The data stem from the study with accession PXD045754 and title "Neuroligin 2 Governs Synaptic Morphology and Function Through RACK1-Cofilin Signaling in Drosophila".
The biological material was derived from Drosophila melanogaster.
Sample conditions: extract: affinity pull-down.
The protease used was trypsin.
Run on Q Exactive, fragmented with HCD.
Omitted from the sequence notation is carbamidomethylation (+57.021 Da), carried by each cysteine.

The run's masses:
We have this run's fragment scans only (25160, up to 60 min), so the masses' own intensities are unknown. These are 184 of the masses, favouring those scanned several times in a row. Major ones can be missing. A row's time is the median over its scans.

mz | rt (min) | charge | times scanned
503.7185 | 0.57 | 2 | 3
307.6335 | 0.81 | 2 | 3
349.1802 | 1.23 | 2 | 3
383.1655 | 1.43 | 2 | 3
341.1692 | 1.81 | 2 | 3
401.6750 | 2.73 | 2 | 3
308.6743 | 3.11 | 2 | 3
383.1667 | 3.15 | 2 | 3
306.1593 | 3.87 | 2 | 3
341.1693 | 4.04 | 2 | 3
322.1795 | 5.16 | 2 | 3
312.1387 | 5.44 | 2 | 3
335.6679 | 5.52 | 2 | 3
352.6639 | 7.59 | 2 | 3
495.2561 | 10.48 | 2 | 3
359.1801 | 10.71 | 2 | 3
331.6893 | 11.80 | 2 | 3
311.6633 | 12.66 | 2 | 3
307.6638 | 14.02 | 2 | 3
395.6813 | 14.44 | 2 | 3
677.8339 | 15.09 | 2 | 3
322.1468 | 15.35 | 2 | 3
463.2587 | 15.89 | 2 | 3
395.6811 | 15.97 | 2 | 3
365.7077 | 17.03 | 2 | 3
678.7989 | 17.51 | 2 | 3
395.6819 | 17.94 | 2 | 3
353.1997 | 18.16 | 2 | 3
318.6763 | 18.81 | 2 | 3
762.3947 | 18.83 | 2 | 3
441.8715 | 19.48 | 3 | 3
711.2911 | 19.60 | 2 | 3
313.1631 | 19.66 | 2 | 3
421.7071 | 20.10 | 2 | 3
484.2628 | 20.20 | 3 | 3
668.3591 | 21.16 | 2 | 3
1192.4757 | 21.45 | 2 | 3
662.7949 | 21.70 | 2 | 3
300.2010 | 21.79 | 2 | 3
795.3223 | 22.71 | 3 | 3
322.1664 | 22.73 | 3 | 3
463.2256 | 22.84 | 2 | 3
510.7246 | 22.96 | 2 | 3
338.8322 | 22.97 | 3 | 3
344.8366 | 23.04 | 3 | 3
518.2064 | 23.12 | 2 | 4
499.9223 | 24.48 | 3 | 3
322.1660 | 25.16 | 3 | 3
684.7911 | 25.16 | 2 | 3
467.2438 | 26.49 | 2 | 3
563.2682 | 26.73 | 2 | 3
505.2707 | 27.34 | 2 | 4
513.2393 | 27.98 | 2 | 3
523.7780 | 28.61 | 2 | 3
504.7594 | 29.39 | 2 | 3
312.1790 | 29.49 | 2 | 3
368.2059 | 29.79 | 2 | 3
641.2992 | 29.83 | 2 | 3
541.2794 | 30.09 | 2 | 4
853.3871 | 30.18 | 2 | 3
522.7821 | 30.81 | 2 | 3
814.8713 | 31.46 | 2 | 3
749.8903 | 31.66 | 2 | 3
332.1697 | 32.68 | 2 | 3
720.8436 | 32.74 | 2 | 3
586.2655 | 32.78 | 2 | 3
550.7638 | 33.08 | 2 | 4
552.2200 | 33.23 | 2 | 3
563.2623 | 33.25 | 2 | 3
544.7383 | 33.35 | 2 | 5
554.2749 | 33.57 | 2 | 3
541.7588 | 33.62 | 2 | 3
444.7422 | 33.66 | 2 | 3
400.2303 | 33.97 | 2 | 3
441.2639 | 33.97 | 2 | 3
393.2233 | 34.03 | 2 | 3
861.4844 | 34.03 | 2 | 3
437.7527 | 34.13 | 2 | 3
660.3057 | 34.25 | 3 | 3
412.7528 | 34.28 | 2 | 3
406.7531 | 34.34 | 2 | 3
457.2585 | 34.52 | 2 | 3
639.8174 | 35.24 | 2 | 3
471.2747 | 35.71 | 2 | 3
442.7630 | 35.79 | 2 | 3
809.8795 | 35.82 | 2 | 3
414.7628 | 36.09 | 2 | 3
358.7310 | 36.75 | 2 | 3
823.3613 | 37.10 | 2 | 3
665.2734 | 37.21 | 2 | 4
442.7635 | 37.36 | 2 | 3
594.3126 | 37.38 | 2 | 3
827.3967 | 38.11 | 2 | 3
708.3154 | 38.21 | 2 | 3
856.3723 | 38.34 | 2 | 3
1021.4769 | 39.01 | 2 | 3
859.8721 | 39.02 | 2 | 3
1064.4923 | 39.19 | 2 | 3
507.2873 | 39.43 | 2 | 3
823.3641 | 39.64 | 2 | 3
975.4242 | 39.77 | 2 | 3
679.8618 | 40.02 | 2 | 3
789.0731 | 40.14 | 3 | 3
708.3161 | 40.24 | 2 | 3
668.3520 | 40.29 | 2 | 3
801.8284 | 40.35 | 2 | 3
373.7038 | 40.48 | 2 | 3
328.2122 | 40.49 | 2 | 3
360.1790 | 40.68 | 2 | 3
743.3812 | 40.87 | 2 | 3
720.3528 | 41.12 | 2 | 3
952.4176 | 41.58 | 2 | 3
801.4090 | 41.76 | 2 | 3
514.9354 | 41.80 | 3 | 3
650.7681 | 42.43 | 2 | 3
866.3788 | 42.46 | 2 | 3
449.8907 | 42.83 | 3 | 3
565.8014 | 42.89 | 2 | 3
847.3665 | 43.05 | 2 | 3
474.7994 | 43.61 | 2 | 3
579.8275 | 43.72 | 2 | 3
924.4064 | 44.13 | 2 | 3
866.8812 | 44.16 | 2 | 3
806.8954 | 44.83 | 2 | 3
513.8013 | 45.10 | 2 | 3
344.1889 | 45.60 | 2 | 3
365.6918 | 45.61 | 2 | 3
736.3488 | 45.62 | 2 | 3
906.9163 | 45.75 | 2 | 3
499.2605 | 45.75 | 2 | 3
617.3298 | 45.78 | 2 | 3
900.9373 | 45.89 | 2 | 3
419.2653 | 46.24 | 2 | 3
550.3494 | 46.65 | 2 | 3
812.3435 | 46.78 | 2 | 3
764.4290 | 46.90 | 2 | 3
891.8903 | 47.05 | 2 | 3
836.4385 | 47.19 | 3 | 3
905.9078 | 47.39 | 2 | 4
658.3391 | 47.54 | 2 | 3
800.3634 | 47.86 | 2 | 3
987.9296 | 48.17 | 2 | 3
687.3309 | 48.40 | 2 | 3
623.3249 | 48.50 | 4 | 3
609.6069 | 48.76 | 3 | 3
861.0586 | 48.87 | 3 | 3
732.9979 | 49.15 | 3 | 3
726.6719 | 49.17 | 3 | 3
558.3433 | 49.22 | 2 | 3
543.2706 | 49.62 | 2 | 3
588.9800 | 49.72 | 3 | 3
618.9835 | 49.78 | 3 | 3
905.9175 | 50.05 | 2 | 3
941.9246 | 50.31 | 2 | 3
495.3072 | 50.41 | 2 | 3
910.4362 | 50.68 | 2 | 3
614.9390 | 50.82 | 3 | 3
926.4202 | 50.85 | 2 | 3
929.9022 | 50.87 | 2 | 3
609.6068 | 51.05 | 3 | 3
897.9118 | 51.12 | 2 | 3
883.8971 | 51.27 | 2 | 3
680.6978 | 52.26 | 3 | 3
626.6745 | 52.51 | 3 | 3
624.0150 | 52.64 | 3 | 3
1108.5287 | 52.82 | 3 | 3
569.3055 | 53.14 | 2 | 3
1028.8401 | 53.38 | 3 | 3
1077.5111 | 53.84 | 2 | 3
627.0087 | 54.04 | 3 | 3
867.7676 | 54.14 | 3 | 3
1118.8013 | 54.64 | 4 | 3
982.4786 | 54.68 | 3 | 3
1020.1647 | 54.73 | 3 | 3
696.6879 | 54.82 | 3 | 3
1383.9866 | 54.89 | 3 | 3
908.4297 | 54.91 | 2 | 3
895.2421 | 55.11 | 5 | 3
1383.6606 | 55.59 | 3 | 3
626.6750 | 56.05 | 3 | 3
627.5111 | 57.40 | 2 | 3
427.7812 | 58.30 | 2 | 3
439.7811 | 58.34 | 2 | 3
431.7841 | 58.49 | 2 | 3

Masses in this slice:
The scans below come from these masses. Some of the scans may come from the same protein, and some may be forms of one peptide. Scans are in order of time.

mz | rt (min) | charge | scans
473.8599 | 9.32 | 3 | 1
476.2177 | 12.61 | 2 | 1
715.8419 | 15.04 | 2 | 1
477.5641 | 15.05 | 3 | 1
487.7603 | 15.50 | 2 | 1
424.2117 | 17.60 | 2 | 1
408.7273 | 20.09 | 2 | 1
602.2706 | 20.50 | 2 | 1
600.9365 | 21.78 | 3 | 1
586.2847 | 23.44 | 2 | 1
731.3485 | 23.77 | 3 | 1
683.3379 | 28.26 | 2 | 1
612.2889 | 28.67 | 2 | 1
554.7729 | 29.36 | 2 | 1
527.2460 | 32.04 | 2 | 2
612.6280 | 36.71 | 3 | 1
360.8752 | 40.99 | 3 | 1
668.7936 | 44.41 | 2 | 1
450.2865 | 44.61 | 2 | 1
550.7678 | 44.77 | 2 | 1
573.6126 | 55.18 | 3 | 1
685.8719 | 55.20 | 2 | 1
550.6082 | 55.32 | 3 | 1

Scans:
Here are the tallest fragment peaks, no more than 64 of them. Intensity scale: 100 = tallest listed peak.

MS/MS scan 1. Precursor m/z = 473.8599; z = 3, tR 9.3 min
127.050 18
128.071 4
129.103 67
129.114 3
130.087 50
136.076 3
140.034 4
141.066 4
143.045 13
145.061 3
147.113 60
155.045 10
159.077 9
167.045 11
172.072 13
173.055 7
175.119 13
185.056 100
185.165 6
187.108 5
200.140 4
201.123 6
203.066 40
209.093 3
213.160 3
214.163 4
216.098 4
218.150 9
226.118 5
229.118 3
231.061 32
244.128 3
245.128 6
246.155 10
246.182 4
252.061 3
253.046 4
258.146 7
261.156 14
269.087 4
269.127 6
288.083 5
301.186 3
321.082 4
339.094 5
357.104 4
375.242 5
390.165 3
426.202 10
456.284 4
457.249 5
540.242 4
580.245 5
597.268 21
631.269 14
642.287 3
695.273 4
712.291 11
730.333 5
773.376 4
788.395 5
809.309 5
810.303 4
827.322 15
Candidate sequences: no confident match

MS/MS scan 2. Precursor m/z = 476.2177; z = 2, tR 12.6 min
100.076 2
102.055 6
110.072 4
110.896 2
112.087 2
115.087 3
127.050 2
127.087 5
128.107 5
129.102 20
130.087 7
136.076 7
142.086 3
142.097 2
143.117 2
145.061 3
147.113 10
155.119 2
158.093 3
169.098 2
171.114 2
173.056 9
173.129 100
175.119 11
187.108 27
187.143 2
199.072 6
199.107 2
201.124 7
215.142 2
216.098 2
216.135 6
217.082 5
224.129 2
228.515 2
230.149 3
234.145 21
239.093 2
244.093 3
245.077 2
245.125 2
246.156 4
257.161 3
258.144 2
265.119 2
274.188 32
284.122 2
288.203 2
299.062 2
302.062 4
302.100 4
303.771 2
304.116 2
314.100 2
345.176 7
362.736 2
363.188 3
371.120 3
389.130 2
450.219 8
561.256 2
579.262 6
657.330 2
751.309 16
Candidate sequences:
- SLGDESESK: 99%
Protein: Prolyl endopeptidase (Dmel\CG5355, Q9VKW5)
Fragment matches:
  102.055 immonium E
  129.102 y(1)-H2O
  130.087 y(1)-NH3
  143.117 int. LG-CO
  145.061 int. GD-CO
  147.113 y(1)
  171.114 int. LG
  173.056 int. GD
  173.129 a(2)
  199.072 int. ES-H2O
  201.124 b(2)
  216.135 y(2)-H2O
  217.082 int. ES
  230.149 a(3)
  234.145 y(2)
  245.077 int. DE
  258.144 b(3)
  302.100 int. GDE
  304.116 int. SES
  345.176 y(3)-H2O
  363.188 y(3)
  389.130 int. GDES
  450.219 y(4)
  561.256 y(5)-H2O
  579.262 y(5)
  751.309 y(7)

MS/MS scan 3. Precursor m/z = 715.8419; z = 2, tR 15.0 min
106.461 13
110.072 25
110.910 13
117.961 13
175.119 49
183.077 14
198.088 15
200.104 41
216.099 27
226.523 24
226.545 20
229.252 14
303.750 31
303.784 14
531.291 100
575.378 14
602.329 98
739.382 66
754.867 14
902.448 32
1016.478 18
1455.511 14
Candidate sequences:
- AQNTNYHAPTSAR: 99%
Protein: Protein ROP (Rop, Q07327)
Fragment matches:
  110.072 immonium H
  175.119 y(1)
  183.077 b(2)-NH3
  198.088 int. NT-H2O
  200.104 b(2)
  216.099 int. NT
  531.291 y(5)
  602.329 y(6)
  739.382 y(7)
  902.448 y(8)
  1016.478 y(9)

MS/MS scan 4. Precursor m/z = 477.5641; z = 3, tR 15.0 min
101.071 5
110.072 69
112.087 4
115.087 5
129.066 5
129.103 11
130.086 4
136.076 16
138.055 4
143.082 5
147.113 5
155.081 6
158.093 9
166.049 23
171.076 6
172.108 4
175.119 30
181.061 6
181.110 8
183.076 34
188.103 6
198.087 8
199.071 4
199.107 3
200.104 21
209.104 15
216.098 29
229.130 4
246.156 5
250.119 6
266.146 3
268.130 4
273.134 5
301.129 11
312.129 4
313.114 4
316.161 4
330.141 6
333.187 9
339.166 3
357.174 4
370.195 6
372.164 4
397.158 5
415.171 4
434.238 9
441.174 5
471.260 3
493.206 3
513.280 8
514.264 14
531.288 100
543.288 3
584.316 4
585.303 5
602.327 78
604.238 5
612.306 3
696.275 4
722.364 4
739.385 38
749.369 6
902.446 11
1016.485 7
Same neutral mass as scan 3, in a different charge state and at about the same time. Shared peaks include scan 3's b(2), y(1), y(5), y(6), y(7), y(8) and y(9).
Candidate sequences:
- AQNTNYHAPTSAR: 99%
Protein: Protein ROP (Rop, Q07327)
Fragment matches:
  101.071 immonium Q
  110.072 immonium H
  112.087 immonium R-NH3
  136.076 immonium Y
  158.093 y(1)-NH3
  172.108 a(2)
  175.119 y(1)
  181.110 int. HA-CO
  183.076 b(2)-NH3
  188.103 int. NT-CO
  198.087 int. NT-H2O
  199.107 int. PT
  200.104 b(2)
  209.104 int. HA
  216.098 int. NT
  229.130 y(2)-NH3
  246.156 y(2)
  266.146 y(5)++
  273.134 int. YH-CO
  301.129 int. YH
  312.129 int. NTN-H2O
  316.161 y(3)-NH3
  330.141 int. NTN
  333.187 y(3)
  357.174 int. APTS
  370.195 y(7)++
  372.164 int. YHA
  415.171 int. NYH
  434.238 y(4)
  493.206 int. NTNY
  513.280 y(5)-H2O
  514.264 y(5)-NH3
  531.288 y(5)
  584.316 y(6)-H2O
  585.303 y(6)-NH3
  602.327 y(6)
  722.364 y(7)-NH3
  739.385 y(7)
  902.446 y(8)
  1016.485 y(9)

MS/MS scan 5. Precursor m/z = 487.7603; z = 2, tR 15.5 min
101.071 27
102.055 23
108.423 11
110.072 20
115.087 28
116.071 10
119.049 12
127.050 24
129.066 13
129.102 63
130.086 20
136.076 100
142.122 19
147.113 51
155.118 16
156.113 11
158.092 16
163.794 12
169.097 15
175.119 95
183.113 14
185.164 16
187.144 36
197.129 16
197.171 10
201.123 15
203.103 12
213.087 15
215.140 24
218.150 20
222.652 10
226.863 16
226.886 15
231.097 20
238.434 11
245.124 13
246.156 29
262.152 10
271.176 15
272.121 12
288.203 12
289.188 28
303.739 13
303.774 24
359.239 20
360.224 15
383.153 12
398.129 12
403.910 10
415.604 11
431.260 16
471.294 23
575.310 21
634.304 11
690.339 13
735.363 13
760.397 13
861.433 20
Candidate sequences:
- ITEEAAAAAK: 99%
Protein: AN1-type zinc finger protein 6 (Q8WQ62)
Fragment matches:
  102.055 immonium E
  129.102 y(1)-H2O
  130.086 y(1)-NH3
  147.113 y(1)
  187.144 a(2)
  197.129 b(2)-H2O
  201.123 y(2)-NH3
  215.140 b(2)
  218.150 y(2)
  271.176 y(3)-H2O
  289.188 y(3)
  360.224 y(4)
  431.260 y(5)
  861.433 y(9)

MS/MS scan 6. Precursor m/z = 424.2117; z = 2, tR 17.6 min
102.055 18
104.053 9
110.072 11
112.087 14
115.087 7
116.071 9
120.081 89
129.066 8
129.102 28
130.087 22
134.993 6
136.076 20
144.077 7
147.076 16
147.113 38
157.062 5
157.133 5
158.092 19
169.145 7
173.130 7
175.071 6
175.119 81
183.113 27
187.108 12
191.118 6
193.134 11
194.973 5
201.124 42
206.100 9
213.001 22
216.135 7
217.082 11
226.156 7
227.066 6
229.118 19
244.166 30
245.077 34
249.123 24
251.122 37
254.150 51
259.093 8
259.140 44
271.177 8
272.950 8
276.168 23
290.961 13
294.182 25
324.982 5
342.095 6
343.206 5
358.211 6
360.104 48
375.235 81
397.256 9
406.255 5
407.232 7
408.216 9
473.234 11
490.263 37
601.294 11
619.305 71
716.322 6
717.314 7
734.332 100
Candidate sequences:
- IDEDVTR: 99%
Protein: Transporter (CG1732, Q6NND1)
Fragment matches:
  102.055 immonium E
  112.087 immonium R-NH3
  158.092 y(1)-NH3
  175.119 y(1)
  201.124 a(2)
  217.082 int. DE-CO
  227.066 int. DE-H2O
  229.118 b(2)
  245.077 int. DE
  259.140 y(2)-NH3
  276.168 y(2)
  342.095 int. DED-H2O
  358.211 y(3)-NH3
  360.104 int. DED
  375.235 y(3)
  473.234 y(4)-NH3
  490.263 y(4)
  601.294 y(5)-H2O
  619.305 y(5)
  716.322 y(6)-H2O
  734.332 y(6)

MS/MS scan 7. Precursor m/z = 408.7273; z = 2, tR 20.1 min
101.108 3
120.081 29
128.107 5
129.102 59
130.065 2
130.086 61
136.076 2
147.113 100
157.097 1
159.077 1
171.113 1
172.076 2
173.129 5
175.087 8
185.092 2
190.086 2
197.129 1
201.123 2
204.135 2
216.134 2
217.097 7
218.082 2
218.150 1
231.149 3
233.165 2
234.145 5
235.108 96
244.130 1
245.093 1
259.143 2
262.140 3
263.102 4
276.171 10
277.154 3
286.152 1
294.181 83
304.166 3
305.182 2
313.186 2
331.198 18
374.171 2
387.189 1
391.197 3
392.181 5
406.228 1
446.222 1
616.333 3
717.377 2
Candidate sequences:
- VTGLDPSK: 99%
Protein: Vitellogenin-1 (Yp1, P02843)
Fragment matches:
  101.108 immonium K
  129.102 y(1)-H2O
  130.086 y(1)-NH3
  147.113 y(1)
  173.129 a(2)
  201.123 b(2)
  216.134 y(2)-H2O
  234.145 y(2)
  313.186 y(3)-H2O
  331.198 y(3)
  387.189 int. TGLD
  446.222 y(4)
  616.333 y(6)
  717.377 y(7)

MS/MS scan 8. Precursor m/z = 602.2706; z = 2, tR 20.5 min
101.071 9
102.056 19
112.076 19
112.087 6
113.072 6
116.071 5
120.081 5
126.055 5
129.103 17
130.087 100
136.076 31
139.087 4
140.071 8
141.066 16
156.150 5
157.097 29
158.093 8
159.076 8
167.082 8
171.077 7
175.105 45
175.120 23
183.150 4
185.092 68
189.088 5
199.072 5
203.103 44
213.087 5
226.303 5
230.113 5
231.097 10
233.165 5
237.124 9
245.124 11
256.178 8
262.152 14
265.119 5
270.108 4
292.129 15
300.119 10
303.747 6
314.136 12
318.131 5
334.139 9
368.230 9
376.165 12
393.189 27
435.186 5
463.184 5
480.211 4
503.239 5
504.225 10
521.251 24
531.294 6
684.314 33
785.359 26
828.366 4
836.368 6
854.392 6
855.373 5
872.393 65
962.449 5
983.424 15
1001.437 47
Candidate sequences:
- TTESTYQMSR: 99%
Protein: Protein ROP (Rop, Q07327)
Fragment matches:
  101.071 immonium Q
  102.056 immonium E
  112.087 immonium R-NH3
  136.076 immonium Y
  158.093 y(1)-NH3
  171.077 int. ST-H2O
  175.105 a(2)
  175.120 y(1)
  185.092 b(2)-H2O
  189.088 int. ST
  203.103 b(2)
  213.087 int. TE-H2O
  231.097 int. TE
  237.124 int. TY-CO
  245.124 y(2)-NH3
  262.152 y(2)
  265.119 int. TY
  292.129 int. YQ
  300.119 int. TES-H2O
  314.136 b(3)-H2O
  318.131 int. TES
  376.165 y(3)-NH3
  393.189 y(3)
  480.211 int. STYQ
  503.239 y(4)-H2O
  504.225 y(4)-NH3
  521.251 y(4)
  684.314 y(5)
  785.359 y(6)
  855.373 y(7)-NH3
  872.393 y(7)
  983.424 y(8)-H2O
  1001.437 y(8)

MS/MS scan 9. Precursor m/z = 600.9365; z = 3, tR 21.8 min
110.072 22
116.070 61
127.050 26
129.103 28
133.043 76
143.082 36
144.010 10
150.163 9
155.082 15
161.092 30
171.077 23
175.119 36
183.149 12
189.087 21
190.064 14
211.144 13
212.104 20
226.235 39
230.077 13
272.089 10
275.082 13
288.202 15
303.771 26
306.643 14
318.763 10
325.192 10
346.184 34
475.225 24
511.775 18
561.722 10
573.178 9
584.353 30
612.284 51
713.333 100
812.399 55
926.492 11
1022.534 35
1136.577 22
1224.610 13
Candidate sequences:
- STCGGDSGGPLVTHEGNR: 99%
Protein: a variant or close relative of Serine protease 1 (Jon99Cii, C0HKF7)
Fragment matches:
  110.072 immonium H
  133.043 immonium C(cam)
  155.082 int. GP
  161.092 a(2)
  171.077 b(2)-H2O
  175.119 y(1)
  183.149 int. PL-CO
  189.087 b(2)
  211.144 int. PL
  212.104 int. GGP
  230.077 int. GGD
  275.082 int. CGG
  306.643 y(5)++
  346.184 y(3)
  475.225 y(4)
  511.775 y(9)++
  612.284 y(5)
  713.333 y(6)
  812.399 y(7)
  1022.534 y(9)
  1136.577 y(11)

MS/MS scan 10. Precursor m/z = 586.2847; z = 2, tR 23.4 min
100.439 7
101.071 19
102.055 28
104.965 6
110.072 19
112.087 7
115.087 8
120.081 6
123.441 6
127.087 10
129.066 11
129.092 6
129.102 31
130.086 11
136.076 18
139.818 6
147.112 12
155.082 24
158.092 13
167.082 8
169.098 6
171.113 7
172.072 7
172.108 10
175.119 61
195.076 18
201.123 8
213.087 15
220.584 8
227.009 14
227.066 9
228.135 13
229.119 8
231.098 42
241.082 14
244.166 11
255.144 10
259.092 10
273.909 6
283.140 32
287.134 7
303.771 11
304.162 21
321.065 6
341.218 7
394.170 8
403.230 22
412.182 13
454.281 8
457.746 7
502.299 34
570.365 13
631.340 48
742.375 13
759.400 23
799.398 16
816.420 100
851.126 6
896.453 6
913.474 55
Candidate sequences:
- EEPGQEVVER: 99%
Protein: Fatty acyl-CoA reductase (CG32919, Q9VG87)
Fragment matches:
  101.071 immonium Q
  102.055 a(1)
  112.087 immonium R-NH3
  127.087 int. PG-CO
  155.082 int. PG
  158.092 y(1)-NH3
  175.119 y(1)
  201.123 int. EV-CO
  229.119 int. EV
  231.098 a(2)
  241.082 b(2)-H2O
  259.092 b(2)
  283.140 int. PGQ
  287.134 y(2)-NH3
  304.162 y(2)
  403.230 y(3)
  412.182 int. EPGQ
  502.299 y(4)
  631.340 y(5)
  742.375 y(6)-NH3
  759.400 y(6)
  799.398 y(7)-NH3
  816.420 y(7)
  896.453 y(8)-NH3
  913.474 y(8)

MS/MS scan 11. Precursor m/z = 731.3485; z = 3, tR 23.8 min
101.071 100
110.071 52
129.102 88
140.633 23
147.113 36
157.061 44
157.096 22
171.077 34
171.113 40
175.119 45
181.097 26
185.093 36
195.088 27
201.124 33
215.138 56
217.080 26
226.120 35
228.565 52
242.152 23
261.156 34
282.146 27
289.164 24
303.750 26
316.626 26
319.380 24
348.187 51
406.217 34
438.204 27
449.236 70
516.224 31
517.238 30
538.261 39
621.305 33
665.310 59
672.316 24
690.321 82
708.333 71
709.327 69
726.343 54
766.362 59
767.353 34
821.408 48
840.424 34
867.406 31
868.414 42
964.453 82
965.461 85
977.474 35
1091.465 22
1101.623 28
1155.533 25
Candidate sequences:
- ELGHTTSLQSSSPTTTDTSNK: 99%
Protein: Transporter (CG1732, Q6NND1)
Fragment matches:
  101.071 immonium Q
  110.071 immonium H
  129.102 y(1)-H2O
  147.113 y(1)
  215.138 a(2)
  261.156 y(2)
  282.146 b(3)-H2O
  348.187 y(3)
  449.236 y(4)
  517.238 y(10)-H2O++
  538.261 b(5)
  621.305 b(6)-H2O
  665.310 y(6)
  708.333 b(7)-H2O
  726.343 b(7)
  766.362 y(7)
  821.408 b(8)-H2O
  867.406 y(8)
  964.453 y(9)
  965.461 y(9) M+1

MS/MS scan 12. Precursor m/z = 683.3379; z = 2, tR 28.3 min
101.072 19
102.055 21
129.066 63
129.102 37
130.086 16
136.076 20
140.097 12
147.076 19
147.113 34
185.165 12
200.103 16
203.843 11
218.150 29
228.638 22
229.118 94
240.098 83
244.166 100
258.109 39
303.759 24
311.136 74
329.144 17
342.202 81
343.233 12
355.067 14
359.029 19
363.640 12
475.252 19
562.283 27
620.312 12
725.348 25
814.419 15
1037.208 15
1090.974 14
Candidate sequences:
- EQAAQLYSAGEAK: 99%
Protein: Annexin B10 (AnxB10, P22465)
Fragment matches:
  101.072 immonium Q
  102.055 a(1)
  129.102 y(1)-H2O
  130.086 y(1)-NH3
  136.076 immonium Y
  147.113 y(1)
  218.150 y(2)
  240.098 b(2)-H2O
  258.109 b(2)
  311.136 b(3)-H2O
  329.144 b(3)
  475.252 y(5)
  562.283 y(6)
  725.348 y(7)

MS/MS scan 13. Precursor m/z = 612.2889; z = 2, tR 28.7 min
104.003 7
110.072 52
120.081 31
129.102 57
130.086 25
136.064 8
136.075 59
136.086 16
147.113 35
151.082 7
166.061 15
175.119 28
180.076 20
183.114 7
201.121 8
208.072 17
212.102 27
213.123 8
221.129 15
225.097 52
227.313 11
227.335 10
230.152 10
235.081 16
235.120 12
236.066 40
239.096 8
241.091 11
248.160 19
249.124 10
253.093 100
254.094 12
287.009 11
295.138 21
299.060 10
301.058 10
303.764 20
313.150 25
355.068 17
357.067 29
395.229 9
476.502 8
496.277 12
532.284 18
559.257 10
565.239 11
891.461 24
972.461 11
Candidate sequences:
- DHPNTYTFTK: 99%
Protein: Putative fatty acyl-CoA reductase CG8306 (CG8306, Q960W6) (or a close relative)
Fragment matches:
  110.072 immonium H
  120.081 immonium F
  129.102 y(1)-H2O
  130.086 y(1)-NH3
  136.075 immonium Y
  147.113 y(1)
  212.102 int. PN
  221.129 int. TF-CO
  225.097 a(2)
  230.152 y(2)-H2O
  235.081 b(2)-H2O
  235.120 int. HP
  248.160 y(2)
  249.124 int. TF
  253.093 b(2)
  295.138 int. PNT-H2O
  313.150 int. PNT
  395.229 y(3)
  496.277 y(4)
  565.239 b(5)

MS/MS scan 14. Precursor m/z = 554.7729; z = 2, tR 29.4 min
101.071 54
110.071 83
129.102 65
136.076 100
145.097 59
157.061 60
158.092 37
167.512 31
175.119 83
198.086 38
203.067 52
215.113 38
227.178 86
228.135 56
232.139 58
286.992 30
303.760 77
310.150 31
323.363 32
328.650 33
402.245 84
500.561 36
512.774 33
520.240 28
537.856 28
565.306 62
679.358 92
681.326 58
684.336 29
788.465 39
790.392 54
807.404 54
Candidate sequences:
- SDVQNYGIGR: 99%
Protein: Cytosol aminopeptidase (S-Lap1, Q9VSM6)
Fragment matches:
  101.071 immonium Q
  136.076 immonium Y
  158.092 y(1)-NH3
  175.119 y(1)
  203.067 b(2)
  215.113 y(2)-NH3
  228.135 int. VQ
  232.139 y(2)
  402.245 y(4)
  565.306 y(5)
  679.358 y(6)
  790.392 y(7)-NH3
  807.404 y(7)

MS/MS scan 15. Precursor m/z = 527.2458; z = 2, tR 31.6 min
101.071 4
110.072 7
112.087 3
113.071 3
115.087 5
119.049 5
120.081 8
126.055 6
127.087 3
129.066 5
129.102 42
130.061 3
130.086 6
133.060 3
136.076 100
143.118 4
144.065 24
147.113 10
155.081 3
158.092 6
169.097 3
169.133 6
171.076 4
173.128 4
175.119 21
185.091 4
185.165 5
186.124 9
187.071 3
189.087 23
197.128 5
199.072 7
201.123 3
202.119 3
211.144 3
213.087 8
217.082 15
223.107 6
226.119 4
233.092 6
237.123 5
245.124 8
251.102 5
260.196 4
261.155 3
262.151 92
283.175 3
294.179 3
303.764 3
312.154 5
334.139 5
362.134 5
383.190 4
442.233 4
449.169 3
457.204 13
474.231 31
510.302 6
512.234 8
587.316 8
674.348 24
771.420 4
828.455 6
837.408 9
Candidate sequences:
- DTYSLPDSR: 99%
Protein: Laminin subunit gamma-1 (LanB2, P15215)
Fragment matches:
  112.087 immonium R-NH3
  136.076 immonium Y
  158.092 y(1)-NH3
  173.128 int. SL-CO
  175.119 y(1)
  185.091 int. PD-CO
  189.087 a(2)
  199.072 b(2)-H2O
  201.123 int. SL
  211.144 int. LP
  213.087 int. PD
  217.082 b(2)
  223.107 int. YS-CO
  233.092 int. YS-H2O
  245.124 y(2)-NH3
  251.102 int. YS
  262.151 y(2)
  362.134 b(3)-H2O
  449.169 b(4)-H2O
  457.204 y(4)-NH3
  474.231 y(4)
  587.316 y(5)
  674.348 y(6)
  837.408 y(7)

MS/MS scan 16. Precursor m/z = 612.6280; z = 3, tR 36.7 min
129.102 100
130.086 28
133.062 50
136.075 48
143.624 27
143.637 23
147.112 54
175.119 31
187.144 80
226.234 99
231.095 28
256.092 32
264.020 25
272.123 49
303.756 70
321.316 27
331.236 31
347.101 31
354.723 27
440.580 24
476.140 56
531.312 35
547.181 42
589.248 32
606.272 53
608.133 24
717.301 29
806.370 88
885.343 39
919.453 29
Candidate sequences:
- DKTEDQVTIDCAEAIK: 90%
Protein: Isocitrate dehydrogenase [NADP] (Idh, B7Z0E0)
Fragment matches:
  129.102 y(1)-H2O
  130.086 y(1)-NH3
  147.112 y(1)
  272.123 int. AEA
  331.236 y(3)
  347.101 int. DCA
  476.140 int. DCAE
  531.312 y(5)
  589.248 b(5)
  717.301 b(6)
  806.370 y(7)
  919.453 y(8)

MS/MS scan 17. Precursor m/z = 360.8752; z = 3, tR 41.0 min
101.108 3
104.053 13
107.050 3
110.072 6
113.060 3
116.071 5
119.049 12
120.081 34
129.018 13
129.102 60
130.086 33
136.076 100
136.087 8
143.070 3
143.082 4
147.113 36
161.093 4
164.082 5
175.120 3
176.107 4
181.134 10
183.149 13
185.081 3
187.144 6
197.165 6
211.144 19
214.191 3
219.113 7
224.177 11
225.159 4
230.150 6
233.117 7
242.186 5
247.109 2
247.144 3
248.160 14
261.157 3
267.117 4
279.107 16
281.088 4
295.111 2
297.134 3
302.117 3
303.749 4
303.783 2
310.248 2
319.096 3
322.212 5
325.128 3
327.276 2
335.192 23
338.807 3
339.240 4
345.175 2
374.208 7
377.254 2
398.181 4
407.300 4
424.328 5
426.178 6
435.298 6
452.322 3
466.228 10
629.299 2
Candidate sequences:
- KLPLYMSTK: 99%
Protein: Isocitrate dehydrogenase [NADP] (Idh, B7Z0E0)
Fragment matches:
  101.108 a(1)
  104.053 immonium M
  116.071 y(2)-NH3++
  129.102 y(1)-H2O
  130.086 y(1)-NH3
  136.076 immonium Y
  147.113 y(1)
  183.149 int. LP-CO
  211.144 int. LP
  214.191 a(2)
  224.177 b(2)-H2O
  225.159 b(2)-NH3
  230.150 y(2)-H2O
  242.186 b(2)
  248.160 y(2)
  267.117 int. YM-CO
  295.111 int. YM
  322.212 b(3)-NH3
  335.192 y(3)
  339.240 b(3)
  374.208 int. PLY
  424.328 a(4)
  435.298 b(4)-NH3
  452.322 b(4)
  466.228 y(4)
  629.299 y(5)

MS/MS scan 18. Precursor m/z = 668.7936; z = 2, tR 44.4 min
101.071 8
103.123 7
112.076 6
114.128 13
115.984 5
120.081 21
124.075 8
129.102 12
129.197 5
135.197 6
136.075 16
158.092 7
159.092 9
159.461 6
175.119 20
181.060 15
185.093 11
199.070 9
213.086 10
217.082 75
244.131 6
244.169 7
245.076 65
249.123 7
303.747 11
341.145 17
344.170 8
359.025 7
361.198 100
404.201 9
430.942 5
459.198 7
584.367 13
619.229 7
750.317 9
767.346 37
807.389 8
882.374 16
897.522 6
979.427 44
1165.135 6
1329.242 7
Candidate sequences:
- DEIPDQYDWR: 99%
Protein: 26-29kD-proteinase (CtsK1, Q9V3U6)
Fragment matches:
  101.071 immonium Q
  136.075 immonium Y
  158.092 y(1)-NH3
  159.092 immonium W
  175.119 y(1)
  185.093 int. PD-CO
  213.086 int. PD
  217.082 a(2)
  245.076 b(2)
  341.145 int. PDQ
  344.170 y(2)-NH3
  361.198 y(2)
  459.198 y(3)-NH3
  750.317 y(5)-NH3
  767.346 y(5)
  882.374 y(6)
  979.427 y(7)

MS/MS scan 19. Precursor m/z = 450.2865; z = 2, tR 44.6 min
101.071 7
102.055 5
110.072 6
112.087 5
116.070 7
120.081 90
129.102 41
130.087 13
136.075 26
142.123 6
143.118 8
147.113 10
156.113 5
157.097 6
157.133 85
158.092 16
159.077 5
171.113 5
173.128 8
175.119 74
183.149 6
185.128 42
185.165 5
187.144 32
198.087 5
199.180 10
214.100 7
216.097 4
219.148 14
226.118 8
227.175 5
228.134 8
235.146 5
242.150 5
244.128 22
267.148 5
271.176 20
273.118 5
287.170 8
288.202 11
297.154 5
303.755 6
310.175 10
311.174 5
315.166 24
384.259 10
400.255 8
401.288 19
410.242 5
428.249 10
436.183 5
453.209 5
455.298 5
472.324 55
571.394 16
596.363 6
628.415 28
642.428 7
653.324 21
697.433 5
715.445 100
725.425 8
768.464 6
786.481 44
Candidate sequences:
- LASGVALLR: 99%
Protein: Heat shock protein 60A (Hsp60A, O02649)
Fragment matches:
  112.087 immonium R-NH3
  129.102 int. GV-CO
  143.118 int. VA-CO
  157.097 int. GV
  157.133 a(2)
  158.092 y(1)-NH3
  159.077 int. AS
  171.113 int. VA
  175.119 y(1)
  185.128 b(2)
  198.087 int. ASG-H2O
  199.180 int. LL-CO
  216.097 int. ASG
  226.118 int. SGV-H2O
  227.175 int. LL
  228.134 int. GVA
  244.128 int. SGV
  271.176 y(2)-NH3
  288.202 y(2)
  311.174 b(4)-H2O
  315.166 int. ASGV
  384.259 y(3)-NH3
  400.255 a(5)
  401.288 y(3)
  410.242 b(5)-H2O
  428.249 b(5)
  455.298 y(4)-NH3
  472.324 y(4)
  571.394 y(5)
  628.415 y(6)
  697.433 y(7)-H2O
  715.445 y(7)
  768.464 y(8)-H2O
  786.481 y(8)

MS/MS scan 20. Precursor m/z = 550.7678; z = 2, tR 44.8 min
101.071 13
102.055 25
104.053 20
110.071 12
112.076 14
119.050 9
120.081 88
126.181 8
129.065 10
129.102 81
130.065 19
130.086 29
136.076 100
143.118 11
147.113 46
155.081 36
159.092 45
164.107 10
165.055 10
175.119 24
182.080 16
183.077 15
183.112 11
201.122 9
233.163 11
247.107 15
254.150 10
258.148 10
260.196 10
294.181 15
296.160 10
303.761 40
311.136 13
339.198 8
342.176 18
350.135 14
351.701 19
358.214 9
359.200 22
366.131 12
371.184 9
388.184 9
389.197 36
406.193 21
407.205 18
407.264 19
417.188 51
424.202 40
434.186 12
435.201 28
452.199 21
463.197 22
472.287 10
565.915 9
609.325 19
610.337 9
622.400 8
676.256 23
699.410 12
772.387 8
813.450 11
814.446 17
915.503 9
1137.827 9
Candidate sequences:
- QAEYSDFLK: 90%
Protein: cGMP-dependent protein kinase, isozyme 2 forms cD4/T1/T3A/T3B (for, Q03043)
Fragment matches:
  101.071 a(1)
  102.055 immonium E
  120.081 immonium F
  129.102 y(1)-H2O
  130.086 y(1)-NH3
  136.076 immonium Y
  147.113 y(1)
  183.077 b(2)-NH3
  260.196 y(2)
  296.160 y(5)-H2O++
  311.136 b(3)-H2O
  350.135 int. SDF
  366.131 int. YSD
  407.264 y(3)
  609.325 y(5)
  676.256 b(6)-H2O
  772.387 y(6)

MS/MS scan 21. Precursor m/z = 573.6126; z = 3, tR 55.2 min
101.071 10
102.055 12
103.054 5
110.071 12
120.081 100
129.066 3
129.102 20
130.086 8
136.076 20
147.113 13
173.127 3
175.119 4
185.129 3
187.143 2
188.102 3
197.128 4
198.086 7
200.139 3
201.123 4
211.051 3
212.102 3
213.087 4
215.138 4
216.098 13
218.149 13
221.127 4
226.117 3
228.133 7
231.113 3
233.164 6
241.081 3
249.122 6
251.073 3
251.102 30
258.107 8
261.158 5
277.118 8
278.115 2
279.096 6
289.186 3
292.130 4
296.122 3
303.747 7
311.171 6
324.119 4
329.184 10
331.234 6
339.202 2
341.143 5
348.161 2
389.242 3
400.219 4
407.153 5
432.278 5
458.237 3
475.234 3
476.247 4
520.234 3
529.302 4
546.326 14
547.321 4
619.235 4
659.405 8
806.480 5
Candidate sequences:
- DYQETFEFINTLAK: 99%
Protein: Isocitrate dehydrogenase [NADP] (Idh, B7Z0E0)
Fragment matches:
  101.071 immonium Q
  102.055 immonium E
  120.081 immonium F
  129.102 y(1)-H2O
  130.086 y(1)-NH3
  136.076 immonium Y
  147.113 y(1)
  185.129 int. LA
  187.143 int. TL-CO
  188.102 int. NT-CO
  197.128 int. TL-H2O
  198.086 int. NT-H2O
  200.139 y(2)-H2O
  201.123 y(2)-NH3
  215.138 int. TL
  216.098 int. NT
  218.149 y(2)
  221.127 int. TF-CO
  228.133 int. IN
  231.113 int. TF-H2O
  233.164 int. FI-CO
  249.122 int. TF
  251.102 a(2)
  258.107 int. QE
  261.158 int. FI
  277.118 int. FE
  279.096 b(2)
  292.130 int. YQ
  331.234 y(3)
  400.219 int. NTLA
  407.153 b(3)
  432.278 y(4)
  476.247 int. FINT
  529.302 y(5)-NH3
  546.326 y(5)
  619.235 b(5)-H2O
  659.405 y(6)
  806.480 y(7)

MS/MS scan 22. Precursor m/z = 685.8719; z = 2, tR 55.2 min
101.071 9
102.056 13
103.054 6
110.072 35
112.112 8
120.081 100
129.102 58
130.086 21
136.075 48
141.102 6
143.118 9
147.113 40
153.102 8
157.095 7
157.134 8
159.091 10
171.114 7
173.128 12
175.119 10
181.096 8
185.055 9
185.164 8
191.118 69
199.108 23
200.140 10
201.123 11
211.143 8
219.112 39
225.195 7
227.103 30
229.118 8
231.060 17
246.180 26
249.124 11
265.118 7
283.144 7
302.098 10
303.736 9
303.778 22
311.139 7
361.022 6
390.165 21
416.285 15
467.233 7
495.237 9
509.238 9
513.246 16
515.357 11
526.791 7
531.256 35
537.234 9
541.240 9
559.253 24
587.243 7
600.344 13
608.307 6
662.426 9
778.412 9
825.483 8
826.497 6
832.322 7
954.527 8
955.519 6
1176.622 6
Candidate sequences:
- AFTPEYFVGLVK: 99%
Protein: MIP06114p (CG8834-RA, C1C3H7)
Fragment matches:
  102.056 immonium E
  120.081 immonium F
  129.102 y(1)-H2O
  130.086 y(1)-NH3
  136.075 immonium Y
  147.113 y(1)
  191.118 a(2)
  219.112 b(2)
  246.180 y(2)
  390.165 int. PEY
  416.285 y(4)
  515.357 y(5)
  537.234 int. PEYF
  662.426 y(6)
  825.483 y(7)
  954.527 y(8)

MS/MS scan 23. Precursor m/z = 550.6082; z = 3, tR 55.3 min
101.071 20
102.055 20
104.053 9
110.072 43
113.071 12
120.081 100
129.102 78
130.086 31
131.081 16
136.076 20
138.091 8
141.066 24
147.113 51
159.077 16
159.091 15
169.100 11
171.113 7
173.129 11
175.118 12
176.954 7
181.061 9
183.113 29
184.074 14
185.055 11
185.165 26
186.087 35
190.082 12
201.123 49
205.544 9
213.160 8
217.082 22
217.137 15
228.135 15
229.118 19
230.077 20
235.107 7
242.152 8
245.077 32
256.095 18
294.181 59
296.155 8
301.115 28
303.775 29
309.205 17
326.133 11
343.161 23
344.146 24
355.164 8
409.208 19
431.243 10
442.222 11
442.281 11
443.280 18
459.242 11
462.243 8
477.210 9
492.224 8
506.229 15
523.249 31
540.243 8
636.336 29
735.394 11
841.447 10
Candidate sequences:
- GTDGQVIDEVINDFK: 95%
Protein: Isocitrate dehydrogenase [NADP] (Idh, B7Z0E0)
Fragment matches:
  101.071 immonium Q
  102.055 immonium E
  120.081 immonium F
  129.102 y(1)-H2O
  130.086 y(1)-NH3
  131.081 a(2)
  141.066 b(2)-H2O
  147.113 y(1)
  159.077 b(2)
  256.095 b(3)-H2O
  294.181 y(2)
  301.115 int. DGQ
  326.133 int. DEV-H2O
  343.161 int. IND
  344.146 int. DEV
  409.208 y(3)
  506.229 y(4)-NH3
  523.249 y(4)
  540.243 b(6)-H2O
  636.336 y(5)

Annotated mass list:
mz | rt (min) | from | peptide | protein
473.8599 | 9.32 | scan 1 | no label | -
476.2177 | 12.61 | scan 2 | SLGDESESK | Prolyl endopeptidase (Q9VKW5)
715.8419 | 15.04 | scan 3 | AQNTNYHAPTSAR | Rop
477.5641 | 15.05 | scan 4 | AQNTNYHAPTSAR | Rop
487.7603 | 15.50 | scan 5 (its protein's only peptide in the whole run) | ITEEAAAAAK | AN1-type zinc finger protein 6 (Q8WQ62) (rests on one peptide)
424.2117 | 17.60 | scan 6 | IDEDVTR | Transporter (Q6NND1)
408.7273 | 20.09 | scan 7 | VTGLDPSK | Yp1
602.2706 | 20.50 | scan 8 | TTESTYQMSR | Rop
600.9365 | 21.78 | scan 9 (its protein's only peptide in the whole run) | STCGGDSGGPLVTHEGNR | a variant or close relative of Jon99Cii (rests on one peptide)
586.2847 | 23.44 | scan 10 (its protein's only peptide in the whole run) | EEPGQEVVER | Fatty acyl-CoA reductase (Q9VG87) (rests on one peptide)
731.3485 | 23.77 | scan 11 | ELGHTTSLQSSSPTTTDTSNK | Transporter (Q6NND1)
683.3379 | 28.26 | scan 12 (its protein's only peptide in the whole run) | EQAAQLYSAGEAK | AnxB10 (rests on one peptide)
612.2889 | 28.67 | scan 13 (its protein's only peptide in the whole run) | DHPNTYTFTK | CG8306 (or a close relative) (rests on one peptide)
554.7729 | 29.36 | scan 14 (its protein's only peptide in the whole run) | SDVQNYGIGR | S-Lap1 (rests on one peptide)
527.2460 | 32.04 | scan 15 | DTYSLPDSR | LanB2
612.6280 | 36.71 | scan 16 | DKTEDQVTIDCAEAIK | Idh
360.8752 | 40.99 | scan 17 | KLPLYMSTK | Idh
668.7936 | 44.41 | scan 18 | DEIPDQYDWR | CtsK1
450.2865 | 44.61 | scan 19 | LASGVALLR | Hsp60A
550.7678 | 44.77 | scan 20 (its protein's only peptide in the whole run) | QAEYSDFLK | for (rests on one peptide)
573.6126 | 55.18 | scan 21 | DYQETFEFINTLAK | Idh
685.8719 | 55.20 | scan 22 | AFTPEYFVGLVK | MIP06114p (C1C3H7)
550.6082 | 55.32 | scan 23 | GTDGQVIDEVINDFK | Idh

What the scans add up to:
- Scans 3, 4 and 8: 2 peptides of Protein ROP (Rop, Q07327). These scans cover residues 476-485 and 514-526 of its 597 residues.
- Scans 6 and 11: 2 peptides of Transporter (CG1732, Q6NND1). These scans cover residues 26-46 and 611-617 of its 636 residues.
- Scans 16, 17, 21 and 23: 4 peptides of Isocitrate dehydrogenase [NADP] (Idh, B7Z0E0). These scans cover residues 113-128, 221-235, 265-273 and 452-465 of its 479 residues.